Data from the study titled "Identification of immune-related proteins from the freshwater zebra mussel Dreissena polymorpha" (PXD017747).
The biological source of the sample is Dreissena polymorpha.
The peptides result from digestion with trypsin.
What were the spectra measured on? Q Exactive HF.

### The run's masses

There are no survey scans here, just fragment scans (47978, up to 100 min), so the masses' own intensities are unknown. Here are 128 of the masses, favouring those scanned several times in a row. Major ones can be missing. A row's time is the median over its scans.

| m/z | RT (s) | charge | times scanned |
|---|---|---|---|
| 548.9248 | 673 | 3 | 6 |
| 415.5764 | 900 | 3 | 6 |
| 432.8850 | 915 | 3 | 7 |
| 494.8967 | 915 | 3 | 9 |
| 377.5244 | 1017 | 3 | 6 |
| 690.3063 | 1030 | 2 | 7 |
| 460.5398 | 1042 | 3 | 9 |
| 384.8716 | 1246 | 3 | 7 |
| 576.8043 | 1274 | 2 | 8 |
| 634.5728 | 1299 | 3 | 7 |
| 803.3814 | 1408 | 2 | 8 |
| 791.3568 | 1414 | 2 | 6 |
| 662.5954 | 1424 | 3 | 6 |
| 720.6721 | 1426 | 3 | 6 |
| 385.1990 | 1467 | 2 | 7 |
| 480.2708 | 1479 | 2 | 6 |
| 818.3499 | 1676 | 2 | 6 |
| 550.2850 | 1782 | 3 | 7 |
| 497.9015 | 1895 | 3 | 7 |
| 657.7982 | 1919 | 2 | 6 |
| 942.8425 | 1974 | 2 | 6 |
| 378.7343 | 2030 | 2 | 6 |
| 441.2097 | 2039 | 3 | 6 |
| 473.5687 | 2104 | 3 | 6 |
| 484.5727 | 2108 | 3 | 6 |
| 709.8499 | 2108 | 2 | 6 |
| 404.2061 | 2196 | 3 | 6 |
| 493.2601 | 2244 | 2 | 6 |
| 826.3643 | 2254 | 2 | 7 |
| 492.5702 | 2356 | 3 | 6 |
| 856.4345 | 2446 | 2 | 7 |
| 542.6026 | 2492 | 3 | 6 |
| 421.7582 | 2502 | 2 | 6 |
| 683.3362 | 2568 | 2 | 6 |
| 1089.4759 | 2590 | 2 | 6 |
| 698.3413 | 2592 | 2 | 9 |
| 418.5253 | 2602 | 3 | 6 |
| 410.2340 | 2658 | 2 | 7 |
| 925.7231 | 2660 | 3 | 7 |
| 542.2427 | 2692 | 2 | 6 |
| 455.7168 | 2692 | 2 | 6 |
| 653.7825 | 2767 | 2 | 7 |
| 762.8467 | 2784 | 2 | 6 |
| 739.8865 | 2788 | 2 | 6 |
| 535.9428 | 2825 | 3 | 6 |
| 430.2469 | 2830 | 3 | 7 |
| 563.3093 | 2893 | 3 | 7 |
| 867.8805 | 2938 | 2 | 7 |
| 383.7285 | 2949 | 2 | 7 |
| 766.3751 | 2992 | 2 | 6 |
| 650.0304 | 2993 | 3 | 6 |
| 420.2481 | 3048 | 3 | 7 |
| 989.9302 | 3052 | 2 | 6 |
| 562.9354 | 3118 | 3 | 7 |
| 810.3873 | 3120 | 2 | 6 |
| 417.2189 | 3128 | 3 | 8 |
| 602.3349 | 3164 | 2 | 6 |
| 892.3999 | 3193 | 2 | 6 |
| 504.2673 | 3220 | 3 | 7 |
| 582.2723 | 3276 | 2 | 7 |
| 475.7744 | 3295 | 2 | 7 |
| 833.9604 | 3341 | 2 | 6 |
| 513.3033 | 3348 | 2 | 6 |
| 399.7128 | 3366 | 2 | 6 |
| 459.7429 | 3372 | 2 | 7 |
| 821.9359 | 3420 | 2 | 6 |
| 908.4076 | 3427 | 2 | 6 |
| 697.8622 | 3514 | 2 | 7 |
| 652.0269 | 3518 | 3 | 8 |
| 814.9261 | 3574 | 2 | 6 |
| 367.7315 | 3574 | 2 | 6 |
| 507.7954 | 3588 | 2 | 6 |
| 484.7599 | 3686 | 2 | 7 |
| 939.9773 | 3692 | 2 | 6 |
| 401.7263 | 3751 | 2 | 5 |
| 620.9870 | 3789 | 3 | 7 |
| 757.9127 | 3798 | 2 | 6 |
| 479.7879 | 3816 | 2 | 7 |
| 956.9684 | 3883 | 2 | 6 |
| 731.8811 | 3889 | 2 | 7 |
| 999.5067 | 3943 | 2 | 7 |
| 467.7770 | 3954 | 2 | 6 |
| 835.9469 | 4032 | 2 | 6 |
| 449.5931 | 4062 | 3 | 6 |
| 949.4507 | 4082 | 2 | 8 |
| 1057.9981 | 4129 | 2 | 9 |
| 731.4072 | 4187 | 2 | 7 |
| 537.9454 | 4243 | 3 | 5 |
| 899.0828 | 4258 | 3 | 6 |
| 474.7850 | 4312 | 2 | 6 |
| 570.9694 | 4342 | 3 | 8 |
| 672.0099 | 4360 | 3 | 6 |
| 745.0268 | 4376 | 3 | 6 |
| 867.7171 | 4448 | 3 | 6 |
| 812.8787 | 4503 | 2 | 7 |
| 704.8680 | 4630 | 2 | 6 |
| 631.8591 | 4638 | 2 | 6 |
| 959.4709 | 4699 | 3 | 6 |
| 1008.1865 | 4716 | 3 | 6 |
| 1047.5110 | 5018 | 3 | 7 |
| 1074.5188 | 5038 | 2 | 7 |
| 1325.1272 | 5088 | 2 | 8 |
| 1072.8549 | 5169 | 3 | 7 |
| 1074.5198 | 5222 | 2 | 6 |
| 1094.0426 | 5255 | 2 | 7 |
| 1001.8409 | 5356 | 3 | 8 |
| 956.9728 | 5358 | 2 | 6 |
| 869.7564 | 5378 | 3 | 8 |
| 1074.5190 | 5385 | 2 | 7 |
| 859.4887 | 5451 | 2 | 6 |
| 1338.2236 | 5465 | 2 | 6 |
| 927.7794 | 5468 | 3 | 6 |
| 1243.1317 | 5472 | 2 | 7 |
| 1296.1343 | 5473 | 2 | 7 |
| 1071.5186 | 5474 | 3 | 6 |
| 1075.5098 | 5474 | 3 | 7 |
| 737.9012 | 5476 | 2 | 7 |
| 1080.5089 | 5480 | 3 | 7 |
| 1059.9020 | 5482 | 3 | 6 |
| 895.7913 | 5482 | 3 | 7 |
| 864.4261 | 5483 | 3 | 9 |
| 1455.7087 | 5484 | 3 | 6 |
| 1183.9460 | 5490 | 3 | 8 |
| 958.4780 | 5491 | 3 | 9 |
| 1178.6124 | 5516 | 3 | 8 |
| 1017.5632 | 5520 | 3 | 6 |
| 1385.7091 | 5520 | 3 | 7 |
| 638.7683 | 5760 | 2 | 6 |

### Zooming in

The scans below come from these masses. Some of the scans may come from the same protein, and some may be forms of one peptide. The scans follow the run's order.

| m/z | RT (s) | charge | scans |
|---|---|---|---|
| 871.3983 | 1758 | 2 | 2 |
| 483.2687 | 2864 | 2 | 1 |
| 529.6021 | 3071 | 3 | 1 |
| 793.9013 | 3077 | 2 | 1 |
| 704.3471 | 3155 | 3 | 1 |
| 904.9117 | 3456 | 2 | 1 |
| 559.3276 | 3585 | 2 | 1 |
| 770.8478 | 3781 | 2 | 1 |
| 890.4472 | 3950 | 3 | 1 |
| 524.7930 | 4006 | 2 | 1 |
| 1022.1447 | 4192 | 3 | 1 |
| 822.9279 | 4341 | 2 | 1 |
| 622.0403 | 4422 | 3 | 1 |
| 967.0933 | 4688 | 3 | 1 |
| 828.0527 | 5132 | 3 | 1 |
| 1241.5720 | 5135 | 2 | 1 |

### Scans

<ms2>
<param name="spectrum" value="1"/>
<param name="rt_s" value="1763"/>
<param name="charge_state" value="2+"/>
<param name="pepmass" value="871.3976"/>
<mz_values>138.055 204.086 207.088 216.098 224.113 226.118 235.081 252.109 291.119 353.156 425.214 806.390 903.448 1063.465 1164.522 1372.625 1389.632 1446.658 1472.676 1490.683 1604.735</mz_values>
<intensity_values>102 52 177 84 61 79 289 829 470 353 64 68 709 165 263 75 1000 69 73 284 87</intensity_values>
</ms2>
ID: HNTPQTC(cam)PPFHYSR, confident
From: Thaumatin-like protein (DPMN_098697, A0A9D4LCL7)
Annotated peaks: 425.214 -> y(3), 806.390 -> y(6), 903.448 -> y(7), 1063.465 -> y(8), 1164.522 -> y(9), 1389.632 -> y(11), 1490.683 -> y(12), 1604.735 -> y(13), 252.109 -> b(2), 353.156 -> b(3), 1372.625 -> y(11)-NH3, 1472.676 -> y(12)-H2O, 235.081 -> b(2)-NH3, 224.113 -> a(2), 216.098 -> int. NT, 226.118 -> int. PQ

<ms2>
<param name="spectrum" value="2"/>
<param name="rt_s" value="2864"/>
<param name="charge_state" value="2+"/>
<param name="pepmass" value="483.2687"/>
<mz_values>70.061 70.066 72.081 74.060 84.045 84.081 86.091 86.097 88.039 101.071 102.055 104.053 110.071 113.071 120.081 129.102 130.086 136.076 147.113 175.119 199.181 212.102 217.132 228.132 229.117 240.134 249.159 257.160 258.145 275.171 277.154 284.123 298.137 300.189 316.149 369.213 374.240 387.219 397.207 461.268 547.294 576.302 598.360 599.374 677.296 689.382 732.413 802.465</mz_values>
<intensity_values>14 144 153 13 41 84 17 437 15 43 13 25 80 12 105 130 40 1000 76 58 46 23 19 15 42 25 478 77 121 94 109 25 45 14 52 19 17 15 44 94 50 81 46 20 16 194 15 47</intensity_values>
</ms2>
ID: YLLDSVQK, confident
From: glutamate dehydrogenase [NAD(P)(+)] (DPMN_024306, A0A9D4LPJ0)
Annotated peaks: 147.113 -> y(1), 275.171 -> y(2), 374.240 -> y(3), 461.268 -> y(4), 576.302 -> y(5), 689.382 -> y(6), 802.465 -> y(7), 277.154 -> b(2), 129.102 -> y(1)-H2O, 130.086 -> y(1)-NH3, 257.160 -> y(2)-H2O, 258.145 -> y(2)-NH3, 249.159 -> a(2), 228.132 -> int. VQ, 229.117 -> int. LD, 298.137 -> int. LDS-H2O, 316.149 -> int. LDS, 72.081 -> imm. V, 84.045 -> imm. Q-NH3, 84.081 -> imm. K-NH3, 86.097 -> imm. L/I, 88.039 -> imm. D, 101.071 -> imm. Q, 136.076 -> imm. Y

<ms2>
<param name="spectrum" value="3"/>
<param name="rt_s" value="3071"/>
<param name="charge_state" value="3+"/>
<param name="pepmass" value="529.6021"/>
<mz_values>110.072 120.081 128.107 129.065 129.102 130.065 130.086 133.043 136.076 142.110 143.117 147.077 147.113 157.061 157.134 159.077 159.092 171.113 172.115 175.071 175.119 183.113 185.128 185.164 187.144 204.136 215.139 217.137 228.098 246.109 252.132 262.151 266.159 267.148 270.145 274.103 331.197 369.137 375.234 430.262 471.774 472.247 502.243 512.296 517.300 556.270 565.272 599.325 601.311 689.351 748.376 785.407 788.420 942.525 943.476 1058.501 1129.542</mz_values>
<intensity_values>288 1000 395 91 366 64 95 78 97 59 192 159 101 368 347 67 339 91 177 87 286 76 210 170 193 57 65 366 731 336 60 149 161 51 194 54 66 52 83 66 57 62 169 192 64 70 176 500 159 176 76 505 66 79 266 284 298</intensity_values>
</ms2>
ID: SSAIVADGTWSHLSR, confident
From: KY-like immunoglobulin-like domain-containing protein (DPMN_098173, A0A9D4LD64)
Annotated peaks: 175.119 -> y(1), 262.151 -> y(2), 375.234 -> y(3), 512.296 -> y(4), 599.325 -> y(5), 785.407 -> y(6), 943.476 -> y(8), 472.247 -> y(8)++, 1058.501 -> y(9), 1129.542 -> y(10), 565.272 -> y(10)++, 175.071 -> b(2), 246.109 -> b(3), 556.270 -> y(10)-H2O++, 157.061 -> b(2)-H2O, 228.098 -> b(3)-H2O, 147.077 -> a(2), 143.117 -> int. VA-CO, 157.134 -> int. AI-CO, 159.077 -> int. SA, 171.113 -> int. VA, 185.128 -> int. AI, 274.103 -> int. DGT, 110.072 -> imm. H, 159.092 -> imm. W

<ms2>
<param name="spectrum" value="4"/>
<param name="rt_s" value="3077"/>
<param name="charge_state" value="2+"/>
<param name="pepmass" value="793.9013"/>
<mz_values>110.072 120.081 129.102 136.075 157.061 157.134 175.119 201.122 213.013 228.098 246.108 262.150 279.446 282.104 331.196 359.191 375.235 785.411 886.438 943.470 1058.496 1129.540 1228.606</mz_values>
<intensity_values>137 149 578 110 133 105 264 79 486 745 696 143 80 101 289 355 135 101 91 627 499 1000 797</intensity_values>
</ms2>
The same neutral mass as scan 3, at another charge and at about the same time. The peaks in common include scan 3's b(3), y(1), y(2), y(3), y(6), y(8), y(9) and y(10).
ID: SSAIVADGTWSHLSR, confident
From: KY-like immunoglobulin-like domain-containing protein (DPMN_098173, A0A9D4LD64)
Annotated peaks: 175.119 -> y(1), 262.150 -> y(2), 375.235 -> y(3), 785.411 -> y(6), 886.438 -> y(7), 943.470 -> y(8), 1058.496 -> y(9), 1129.540 -> y(10), 1228.606 -> y(11), 246.108 -> b(3), 359.191 -> b(4), 157.061 -> b(2)-H2O, 228.098 -> b(3)-H2O, 331.196 -> a(4), 201.122 -> int. LS, 110.072 -> imm. H

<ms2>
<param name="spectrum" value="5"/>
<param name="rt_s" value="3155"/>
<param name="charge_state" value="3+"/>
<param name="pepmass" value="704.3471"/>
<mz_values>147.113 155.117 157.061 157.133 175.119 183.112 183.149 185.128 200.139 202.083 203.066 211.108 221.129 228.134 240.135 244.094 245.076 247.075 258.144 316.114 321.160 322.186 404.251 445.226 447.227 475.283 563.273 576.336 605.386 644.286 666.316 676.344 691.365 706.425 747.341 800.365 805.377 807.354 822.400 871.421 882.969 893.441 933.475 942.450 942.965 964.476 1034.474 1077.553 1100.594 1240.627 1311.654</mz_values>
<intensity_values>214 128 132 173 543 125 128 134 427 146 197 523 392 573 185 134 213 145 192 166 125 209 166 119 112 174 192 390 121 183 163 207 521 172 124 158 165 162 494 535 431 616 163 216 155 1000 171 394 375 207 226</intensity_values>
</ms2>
ID: VQDEAEKAYIAAMDTAKEK, confident
From: 14-3-3 domain-containing protein (DPMN_189858, A0A9D4IB75)
Annotated peaks: 147.113 -> y(1), 404.251 -> y(3), 475.283 -> y(4), 576.336 -> y(5), 691.365 -> y(6), 822.400 -> y(7), 893.441 -> y(8), 447.227 -> y(8)++, 964.476 -> y(9), 1077.553 -> y(10), 1240.627 -> y(11), 1311.654 -> y(12), 942.450 -> y(17)++, 228.134 -> b(2), 800.365 -> b(7), 871.421 -> b(8), 1034.474 -> b(9), 258.144 -> y(2)-H2O, 805.377 -> y(7)-NH3, 211.108 -> b(2)-NH3, 200.139 -> a(2), 157.133 -> int. IA-CO, 185.128 -> int. IA, 244.094 -> int. QD, 245.076 -> int. DE, 247.075 -> int. MD, 316.114 -> int. DEA

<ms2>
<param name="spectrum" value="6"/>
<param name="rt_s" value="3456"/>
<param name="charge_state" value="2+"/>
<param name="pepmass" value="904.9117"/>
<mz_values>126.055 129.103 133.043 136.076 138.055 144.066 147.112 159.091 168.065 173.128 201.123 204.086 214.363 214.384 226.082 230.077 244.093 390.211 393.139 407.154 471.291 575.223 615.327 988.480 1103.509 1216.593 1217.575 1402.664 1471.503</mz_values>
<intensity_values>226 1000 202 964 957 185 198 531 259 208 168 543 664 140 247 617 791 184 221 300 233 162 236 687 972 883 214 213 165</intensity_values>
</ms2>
ID: ENYWIDC(cam)GRPGAGWK, confident
From: lysozyme (DPMN_110261, A0A9D4KBR2)
Annotated peaks: 147.112 -> y(1), 390.211 -> y(3), 615.327 -> y(6), 988.480 -> y(9), 1103.509 -> y(10), 1216.593 -> y(11), 1402.664 -> y(12), 244.093 -> b(2), 407.154 -> b(3), 129.103 -> y(1)-H2O, 226.082 -> b(2)-H2O, 575.223 -> b(4)-H2O, 133.043 -> imm. C(cam), 136.076 -> imm. Y, 159.091 -> imm. W

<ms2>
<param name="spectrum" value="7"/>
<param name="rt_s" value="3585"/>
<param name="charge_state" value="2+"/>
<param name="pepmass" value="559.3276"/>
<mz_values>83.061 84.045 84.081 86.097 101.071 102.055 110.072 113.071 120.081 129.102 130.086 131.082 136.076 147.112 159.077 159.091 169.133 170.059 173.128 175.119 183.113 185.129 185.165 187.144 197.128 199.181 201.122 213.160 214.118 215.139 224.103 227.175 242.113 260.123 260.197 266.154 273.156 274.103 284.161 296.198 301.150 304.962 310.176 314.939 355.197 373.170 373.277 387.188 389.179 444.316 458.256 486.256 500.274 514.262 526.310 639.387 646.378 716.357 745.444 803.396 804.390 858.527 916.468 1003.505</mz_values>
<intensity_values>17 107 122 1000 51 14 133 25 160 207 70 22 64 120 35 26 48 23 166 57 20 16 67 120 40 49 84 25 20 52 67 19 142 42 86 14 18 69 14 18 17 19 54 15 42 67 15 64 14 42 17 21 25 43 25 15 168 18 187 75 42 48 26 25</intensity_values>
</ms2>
ID: ASTLVSDAILK, confident
From: C1q domain-containing protein (DPMN_133726, A0A9D4FYG7)
Annotated peaks: 147.112 -> y(1), 260.197 -> y(2), 373.277 -> y(3), 444.316 -> y(4), 646.378 -> y(6), 745.444 -> y(7), 858.527 -> y(8), 159.077 -> b(2), 260.123 -> b(3), 129.102 -> y(1)-H2O, 130.086 -> y(1)-NH3, 242.113 -> b(3)-H2O, 355.197 -> b(4)-H2O, 131.082 -> a(2), 185.129 -> int. AI, 185.165 -> int. LV-CO, 187.144 -> int. TL-CO, 197.128 -> int. TL-H2O, 199.181 -> int. IL-CO, 213.160 -> int. LV, 215.139 -> int. TL, 227.175 -> int. IL, 274.103 -> int. SDA, 373.170 -> int. VSDA, 387.188 -> int. SDAI, 84.081 -> imm. K-NH3, 86.097 -> imm. L/I

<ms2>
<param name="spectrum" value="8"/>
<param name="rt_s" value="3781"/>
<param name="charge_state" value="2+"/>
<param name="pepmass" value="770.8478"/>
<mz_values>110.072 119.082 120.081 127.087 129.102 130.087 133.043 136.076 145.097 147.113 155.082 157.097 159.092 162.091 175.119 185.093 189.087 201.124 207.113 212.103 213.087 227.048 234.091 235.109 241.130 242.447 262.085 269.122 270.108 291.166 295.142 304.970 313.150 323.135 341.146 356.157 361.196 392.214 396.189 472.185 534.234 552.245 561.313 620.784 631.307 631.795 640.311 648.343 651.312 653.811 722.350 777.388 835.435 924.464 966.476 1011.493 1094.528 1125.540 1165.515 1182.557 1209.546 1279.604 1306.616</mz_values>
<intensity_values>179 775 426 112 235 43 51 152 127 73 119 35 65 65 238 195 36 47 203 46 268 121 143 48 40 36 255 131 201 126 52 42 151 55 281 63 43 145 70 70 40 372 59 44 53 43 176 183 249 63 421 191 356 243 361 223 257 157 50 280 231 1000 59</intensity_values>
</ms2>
ID: TC(cam)PGNSFESSIWR, confident
From: Uncharacterized protein (DPMN_087769, A0A9D4QWG8)
Annotated peaks: 175.119 -> y(1), 361.196 -> y(2), 561.313 -> y(4), 648.343 -> y(5), 777.388 -> y(6), 924.464 -> y(7), 1011.493 -> y(8), 1125.540 -> y(9), 1182.557 -> y(10), 1279.604 -> y(11), 640.311 -> y(11)++, 262.085 -> b(2), 1165.515 -> y(10)-NH3, 631.307 -> y(11)-H2O++, 631.795 -> y(11)-NH3++, 234.091 -> a(2), 269.122 -> int. PGN, 356.157 -> int. PGNS, 120.081 -> imm. F, 133.043 -> imm. C(cam), 159.092 -> imm. W

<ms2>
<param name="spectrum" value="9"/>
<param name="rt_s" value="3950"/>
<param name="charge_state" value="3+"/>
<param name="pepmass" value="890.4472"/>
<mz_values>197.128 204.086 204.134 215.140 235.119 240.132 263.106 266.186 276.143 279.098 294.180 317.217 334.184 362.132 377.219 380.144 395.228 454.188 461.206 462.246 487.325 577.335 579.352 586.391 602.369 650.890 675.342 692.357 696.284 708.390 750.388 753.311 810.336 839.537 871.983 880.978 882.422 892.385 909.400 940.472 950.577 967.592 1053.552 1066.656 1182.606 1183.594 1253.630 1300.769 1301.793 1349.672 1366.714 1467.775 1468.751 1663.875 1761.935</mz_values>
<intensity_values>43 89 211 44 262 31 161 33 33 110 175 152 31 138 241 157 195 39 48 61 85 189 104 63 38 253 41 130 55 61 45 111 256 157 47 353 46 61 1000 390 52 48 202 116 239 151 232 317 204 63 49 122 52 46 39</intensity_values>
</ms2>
ID: GVHC(cam)NGAGGVPPVTLAEITFDAGSSKK, confident
From: Thaumatin-like protein (DPMN_098697, A0A9D4LCL7)
Annotated peaks: 577.335 -> y(6), 692.357 -> y(7), 940.472 -> y(9), 1053.552 -> y(10), 1182.606 -> y(11), 1253.630 -> y(12), 1366.714 -> y(13), 1467.775 -> y(14), 1663.875 -> y(16), 880.978 -> y(17)++, 454.188 -> b(4), 696.284 -> b(7), 753.311 -> b(8), 810.336 -> b(9), 909.400 -> b(10), 675.342 -> y(7)-NH3, 1349.672 -> y(13)-NH3, 871.983 -> y(17)-H2O++, 276.143 -> b(3)-H2O, 892.385 -> b(10)-NH3, 197.128 -> int. VP, 215.140 -> int. TL, 294.180 -> int. VPP, 395.228 -> int. PPVT, 579.352 -> int. PPVTLA
Probably co-isolated: YDTVPHVQPGVVGILGK, 2+, precursor 889.99. Ions: 204.134 -> y(2), 279.098 -> b(2), 317.217 -> y(3), 380.144 -> b(3), 487.325 -> y(5), 586.391 -> y(6), 839.537 -> y(9), 967.592 -> y(10), 1066.656 -> y(11), 1300.769 -> y(13)

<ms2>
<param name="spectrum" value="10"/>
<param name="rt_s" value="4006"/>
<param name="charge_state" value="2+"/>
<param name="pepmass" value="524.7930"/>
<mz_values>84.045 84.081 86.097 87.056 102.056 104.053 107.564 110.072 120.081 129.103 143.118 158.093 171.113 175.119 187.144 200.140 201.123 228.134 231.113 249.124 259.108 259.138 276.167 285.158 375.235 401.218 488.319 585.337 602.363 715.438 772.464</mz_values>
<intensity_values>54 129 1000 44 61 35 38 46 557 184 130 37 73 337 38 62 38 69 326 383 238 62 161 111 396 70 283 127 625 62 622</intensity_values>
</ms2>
ID: EFGLNIVTR, confident
From: Uncharacterized protein (DPMN_095794, A0A9D4LA15)
Annotated peaks: 175.119 -> y(1), 276.167 -> y(2), 375.235 -> y(3), 488.319 -> y(4), 602.363 -> y(5), 715.438 -> y(6), 772.464 -> y(7), 158.093 -> y(1)-NH3, 259.138 -> y(2)-NH3, 585.337 -> y(5)-NH3, 259.108 -> b(2)-H2O, 102.056 -> a(1), 249.124 -> a(2), 143.118 -> int. GL-CO, 171.113 -> int. GL, 200.140 -> int. LN-CO, 201.123 -> int. VT, 228.134 -> int. LN, 285.158 -> int. GLN, 84.045 -> imm. E-H2O, 86.097 -> imm. L/I, 87.056 -> imm. N, 120.081 -> imm. F

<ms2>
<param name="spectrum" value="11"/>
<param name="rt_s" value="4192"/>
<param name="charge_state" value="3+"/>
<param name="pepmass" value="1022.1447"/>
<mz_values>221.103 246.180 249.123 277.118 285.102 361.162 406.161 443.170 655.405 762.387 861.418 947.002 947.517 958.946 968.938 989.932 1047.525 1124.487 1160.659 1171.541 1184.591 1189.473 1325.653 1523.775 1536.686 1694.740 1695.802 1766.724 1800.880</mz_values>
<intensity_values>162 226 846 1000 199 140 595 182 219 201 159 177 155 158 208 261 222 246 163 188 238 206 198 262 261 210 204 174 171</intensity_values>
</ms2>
ID: FEEFGLSTESHFEPEIHTDTNQLEVK selected as M+1, fairly confident
From: KY-like immunoglobulin-like domain-containing protein (DPMN_098173, A0A9D4LD64)
Annotated peaks: 246.180 -> y(2), 1047.525 -> y(9), 1184.591 -> y(10), 1523.775 -> y(13), 762.387 -> y(13)++, 277.118 -> b(2), 406.161 -> b(3), 249.123 -> a(2)

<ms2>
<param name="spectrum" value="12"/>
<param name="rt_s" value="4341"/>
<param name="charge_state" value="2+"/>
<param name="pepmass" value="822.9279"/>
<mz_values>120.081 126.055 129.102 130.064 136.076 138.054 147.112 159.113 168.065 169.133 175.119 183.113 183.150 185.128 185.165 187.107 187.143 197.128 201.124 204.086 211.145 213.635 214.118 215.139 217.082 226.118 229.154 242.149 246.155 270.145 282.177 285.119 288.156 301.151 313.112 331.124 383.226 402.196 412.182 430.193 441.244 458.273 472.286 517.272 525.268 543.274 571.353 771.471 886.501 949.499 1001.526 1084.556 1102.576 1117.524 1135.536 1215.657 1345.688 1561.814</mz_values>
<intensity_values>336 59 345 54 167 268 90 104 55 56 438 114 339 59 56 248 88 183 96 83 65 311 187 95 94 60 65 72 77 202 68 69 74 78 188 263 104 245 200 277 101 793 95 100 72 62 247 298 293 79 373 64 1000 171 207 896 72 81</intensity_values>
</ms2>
ID: TDGGVITDDSLLPVSR, confident
From: Uncharacterized protein (DPMN_194311, A0A9D3Y5R8)
Annotated peaks: 175.119 -> y(1), 458.273 -> y(4), 571.353 -> y(5), 771.471 -> y(7), 886.501 -> y(8), 1001.526 -> y(9), 1102.576 -> y(10), 1215.657 -> y(11), 217.082 -> b(2), 331.124 -> b(4), 430.193 -> b(5), 543.274 -> b(6), 441.244 -> y(4)-NH3, 1084.556 -> y(10)-H2O, 313.112 -> b(4)-H2O, 412.182 -> b(5)-H2O, 525.268 -> b(6)-H2O, 402.196 -> a(5), 159.113 -> int. VS-CO, 169.133 -> int. PV-CO, 183.113 -> int. SL-H2O, 183.150 -> int. LP-CO, 187.107 -> int. VS, 187.143 -> int. IT-CO, 197.128 -> int. PV, 201.124 -> int. SL, 211.145 -> int. LP, 214.118 -> int. GGV, 215.139 -> int. IT

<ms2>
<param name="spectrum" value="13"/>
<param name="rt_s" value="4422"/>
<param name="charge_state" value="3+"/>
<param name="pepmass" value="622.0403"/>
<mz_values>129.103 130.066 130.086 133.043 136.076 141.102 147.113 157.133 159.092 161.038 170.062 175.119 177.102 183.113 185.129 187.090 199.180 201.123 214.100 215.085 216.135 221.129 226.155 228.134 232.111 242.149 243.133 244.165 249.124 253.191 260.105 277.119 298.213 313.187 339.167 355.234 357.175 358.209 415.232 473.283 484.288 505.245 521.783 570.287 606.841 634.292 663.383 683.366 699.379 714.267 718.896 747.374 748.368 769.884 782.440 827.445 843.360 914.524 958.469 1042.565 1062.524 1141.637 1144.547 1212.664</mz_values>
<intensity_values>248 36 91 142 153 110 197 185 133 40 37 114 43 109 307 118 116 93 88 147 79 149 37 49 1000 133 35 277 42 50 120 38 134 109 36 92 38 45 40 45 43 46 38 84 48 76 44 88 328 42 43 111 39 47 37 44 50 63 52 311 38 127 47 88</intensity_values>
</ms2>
ID: LALIQLAVGASKPENLAR, confident
From: omega-amidase (DPMN_165743, A0A9D4EWP7)
Annotated peaks: 175.119 -> y(1), 473.283 -> y(4), 699.379 -> y(6), 1042.565 -> y(10), 521.783 -> y(10)++, 1141.637 -> y(11), 1212.664 -> y(12), 606.841 -> y(12)++, 663.383 -> y(13)++, 185.129 -> b(2), 298.213 -> b(3), 718.896 -> y(14)-NH3++, 157.133 -> a(2), 228.134 -> int. AVG, 313.187 -> int. QLA, 339.167 -> int. ENL-H2O, 355.234 -> int. LIQ, 357.175 -> int. ENL

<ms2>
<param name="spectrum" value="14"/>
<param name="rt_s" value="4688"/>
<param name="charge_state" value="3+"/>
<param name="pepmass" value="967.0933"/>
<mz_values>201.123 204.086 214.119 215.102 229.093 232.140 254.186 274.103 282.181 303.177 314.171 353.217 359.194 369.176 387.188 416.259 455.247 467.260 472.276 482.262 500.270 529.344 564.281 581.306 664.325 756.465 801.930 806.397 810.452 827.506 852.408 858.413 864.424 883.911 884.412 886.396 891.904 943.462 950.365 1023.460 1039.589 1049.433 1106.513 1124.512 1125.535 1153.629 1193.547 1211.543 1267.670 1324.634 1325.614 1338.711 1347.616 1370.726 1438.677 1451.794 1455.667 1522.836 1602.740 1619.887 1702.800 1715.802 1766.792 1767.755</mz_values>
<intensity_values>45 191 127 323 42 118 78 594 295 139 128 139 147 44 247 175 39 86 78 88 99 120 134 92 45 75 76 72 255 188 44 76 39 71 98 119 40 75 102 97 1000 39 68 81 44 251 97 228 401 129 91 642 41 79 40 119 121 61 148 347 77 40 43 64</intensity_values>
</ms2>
ID: NVNNTSC(cam)DMFLFMISTHGDEQANPR selected as M+1, fairly confident
From: Caspase family p20 domain-containing protein (DPMN_035546, A0A9D4M9V7)
Annotated peaks: 886.396 -> y(8), 1023.460 -> y(9), 1124.512 -> y(10), 1211.543 -> y(11), 1324.634 -> y(12), 1455.667 -> y(13), 1602.740 -> y(14), 1715.802 -> y(15), 858.413 -> y(15)++, 214.119 -> b(2)

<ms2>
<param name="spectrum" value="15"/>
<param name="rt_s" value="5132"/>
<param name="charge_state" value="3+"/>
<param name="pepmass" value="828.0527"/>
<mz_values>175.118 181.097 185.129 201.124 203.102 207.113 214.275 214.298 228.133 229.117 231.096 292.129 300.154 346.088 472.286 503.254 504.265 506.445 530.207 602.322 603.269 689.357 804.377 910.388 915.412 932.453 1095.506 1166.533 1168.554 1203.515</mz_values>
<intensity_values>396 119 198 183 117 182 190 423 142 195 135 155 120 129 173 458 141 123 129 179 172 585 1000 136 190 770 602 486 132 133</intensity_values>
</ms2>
ID: ALDDDIMSNLDLAYQDSVAQER, confident
From: Uncharacterized protein (DPMN_095794, A0A9D4LA15)
Annotated peaks: 175.118 -> y(1), 503.254 -> y(4), 602.322 -> y(5), 689.357 -> y(6), 804.377 -> y(7), 932.453 -> y(8), 1095.506 -> y(9), 1166.533 -> y(10), 185.129 -> b(2), 300.154 -> b(3), 530.207 -> b(5), 1203.515 -> b(11), 915.412 -> y(8)-NH3, 201.124 -> int. LD-CO, 228.133 -> int. NL, 229.117 -> int. LD, 292.129 -> int. YQ, 346.088 -> int. DDD

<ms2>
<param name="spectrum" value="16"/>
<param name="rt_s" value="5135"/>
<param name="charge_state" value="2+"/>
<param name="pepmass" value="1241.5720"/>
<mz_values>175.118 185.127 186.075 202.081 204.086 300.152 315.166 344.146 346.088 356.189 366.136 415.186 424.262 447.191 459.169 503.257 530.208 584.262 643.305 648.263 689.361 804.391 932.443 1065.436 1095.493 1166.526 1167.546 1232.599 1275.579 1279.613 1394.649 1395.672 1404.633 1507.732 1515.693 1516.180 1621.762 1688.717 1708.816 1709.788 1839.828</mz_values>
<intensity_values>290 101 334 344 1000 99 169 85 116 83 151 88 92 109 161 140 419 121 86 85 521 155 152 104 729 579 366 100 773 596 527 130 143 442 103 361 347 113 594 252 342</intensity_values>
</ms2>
The same neutral mass as scan 15, at another charge and at about the same time. Shared peaks include scan 15's b(5), y(1), y(4), y(6), y(7), y(8), y(9) and y(10).
ID: ALDDDIMSNLDLAYQDSVAQER, confident
From: Uncharacterized protein (DPMN_095794, A0A9D4LA15)
Annotated peaks: 175.118 -> y(1), 503.257 -> y(4), 689.361 -> y(6), 804.391 -> y(7), 932.443 -> y(8), 1095.493 -> y(9), 1166.526 -> y(10), 1279.613 -> y(11), 1394.649 -> y(12), 1507.732 -> y(13), 1621.762 -> y(14), 1708.816 -> y(15), 1839.828 -> y(16), 185.127 -> b(2), 300.152 -> b(3), 415.186 -> b(4), 530.208 -> b(5), 643.305 -> b(6), 202.081 -> int. SN, 315.166 -> int. SNL, 344.146 -> int. LDD, 346.088 -> int. DDD, 447.191 -> int. DIMS, 459.169 -> int. LDDD

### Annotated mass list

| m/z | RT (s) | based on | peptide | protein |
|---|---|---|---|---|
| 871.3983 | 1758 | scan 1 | HNTPQTC(cam)PPFHYSR | Thaumatin-like protein (A0A9D4LCL7) |
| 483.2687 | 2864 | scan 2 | YLLDSVQK | glutamate dehydrogenase [NAD(P)(+)] (A0A9D4LPJ0) |
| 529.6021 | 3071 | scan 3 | SSAIVADGTWSHLSR | KY-like immunoglobulin-like domain-containing protein (A0A9D4LD64) |
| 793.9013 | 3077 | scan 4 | SSAIVADGTWSHLSR | KY-like immunoglobulin-like domain-containing protein (A0A9D4LD64) |
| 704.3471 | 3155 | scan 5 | VQDEAEKAYIAAMDTAKEK | 14-3-3 domain-containing protein (A0A9D4IB75) |
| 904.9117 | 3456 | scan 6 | ENYWIDC(cam)GRPGAGWK | lysozyme (A0A9D4KBR2) |
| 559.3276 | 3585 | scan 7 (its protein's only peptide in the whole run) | ASTLVSDAILK | C1q domain-containing protein (A0A9D4FYG7) (rests on one peptide) |
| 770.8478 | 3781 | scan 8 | TC(cam)PGNSFESSIWR | Uncharacterized protein (A0A9D4QWG8) |
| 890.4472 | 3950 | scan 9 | GVHC(cam)NGAGGVPPVTLAEITFDAGSSKK | Thaumatin-like protein (A0A9D4LCL7) |
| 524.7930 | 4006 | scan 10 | EFGLNIVTR | Uncharacterized protein (A0A9D4LA15) |
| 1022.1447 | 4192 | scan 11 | FEEFGLSTESHFEPEIHTDTNQLEVK selected as M+1 | KY-like immunoglobulin-like domain-containing protein (A0A9D4LD64) |
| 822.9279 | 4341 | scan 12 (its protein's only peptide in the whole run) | TDGGVITDDSLLPVSR | Uncharacterized protein (A0A9D3Y5R8) (rests on one peptide) |
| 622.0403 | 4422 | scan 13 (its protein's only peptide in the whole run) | LALIQLAVGASKPENLAR | omega-amidase (A0A9D4EWP7) (rests on one peptide) |
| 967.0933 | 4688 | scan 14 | NVNNTSC(cam)DMFLFMISTHGDEQANPR selected as M+1 | Caspase family p20 domain-containing protein (A0A9D4M9V7) |
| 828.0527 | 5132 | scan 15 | ALDDDIMSNLDLAYQDSVAQER | Uncharacterized protein (A0A9D4LA15) |
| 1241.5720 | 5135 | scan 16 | ALDDDIMSNLDLAYQDSVAQER | Uncharacterized protein (A0A9D4LA15) |

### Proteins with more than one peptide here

- Scans 1 and 9: 2 peptides of Thaumatin-like protein (DPMN_098697, A0A9D4LCL7). These scans cover residues 82-108 and 189-202 of its 241 residues.
- Scans 3, 4 and 11: 2 peptides of KY-like immunoglobulin-like domain-containing protein (DPMN_098173, A0A9D4LD64). These scans cover residues 18-43 and 165-179 of its 221 residues.
- Scans 10, 15 and 16: 2 peptides of Uncharacterized protein (DPMN_095794, A0A9D4LA15). These scans cover residues 225-255 of its 340 residues.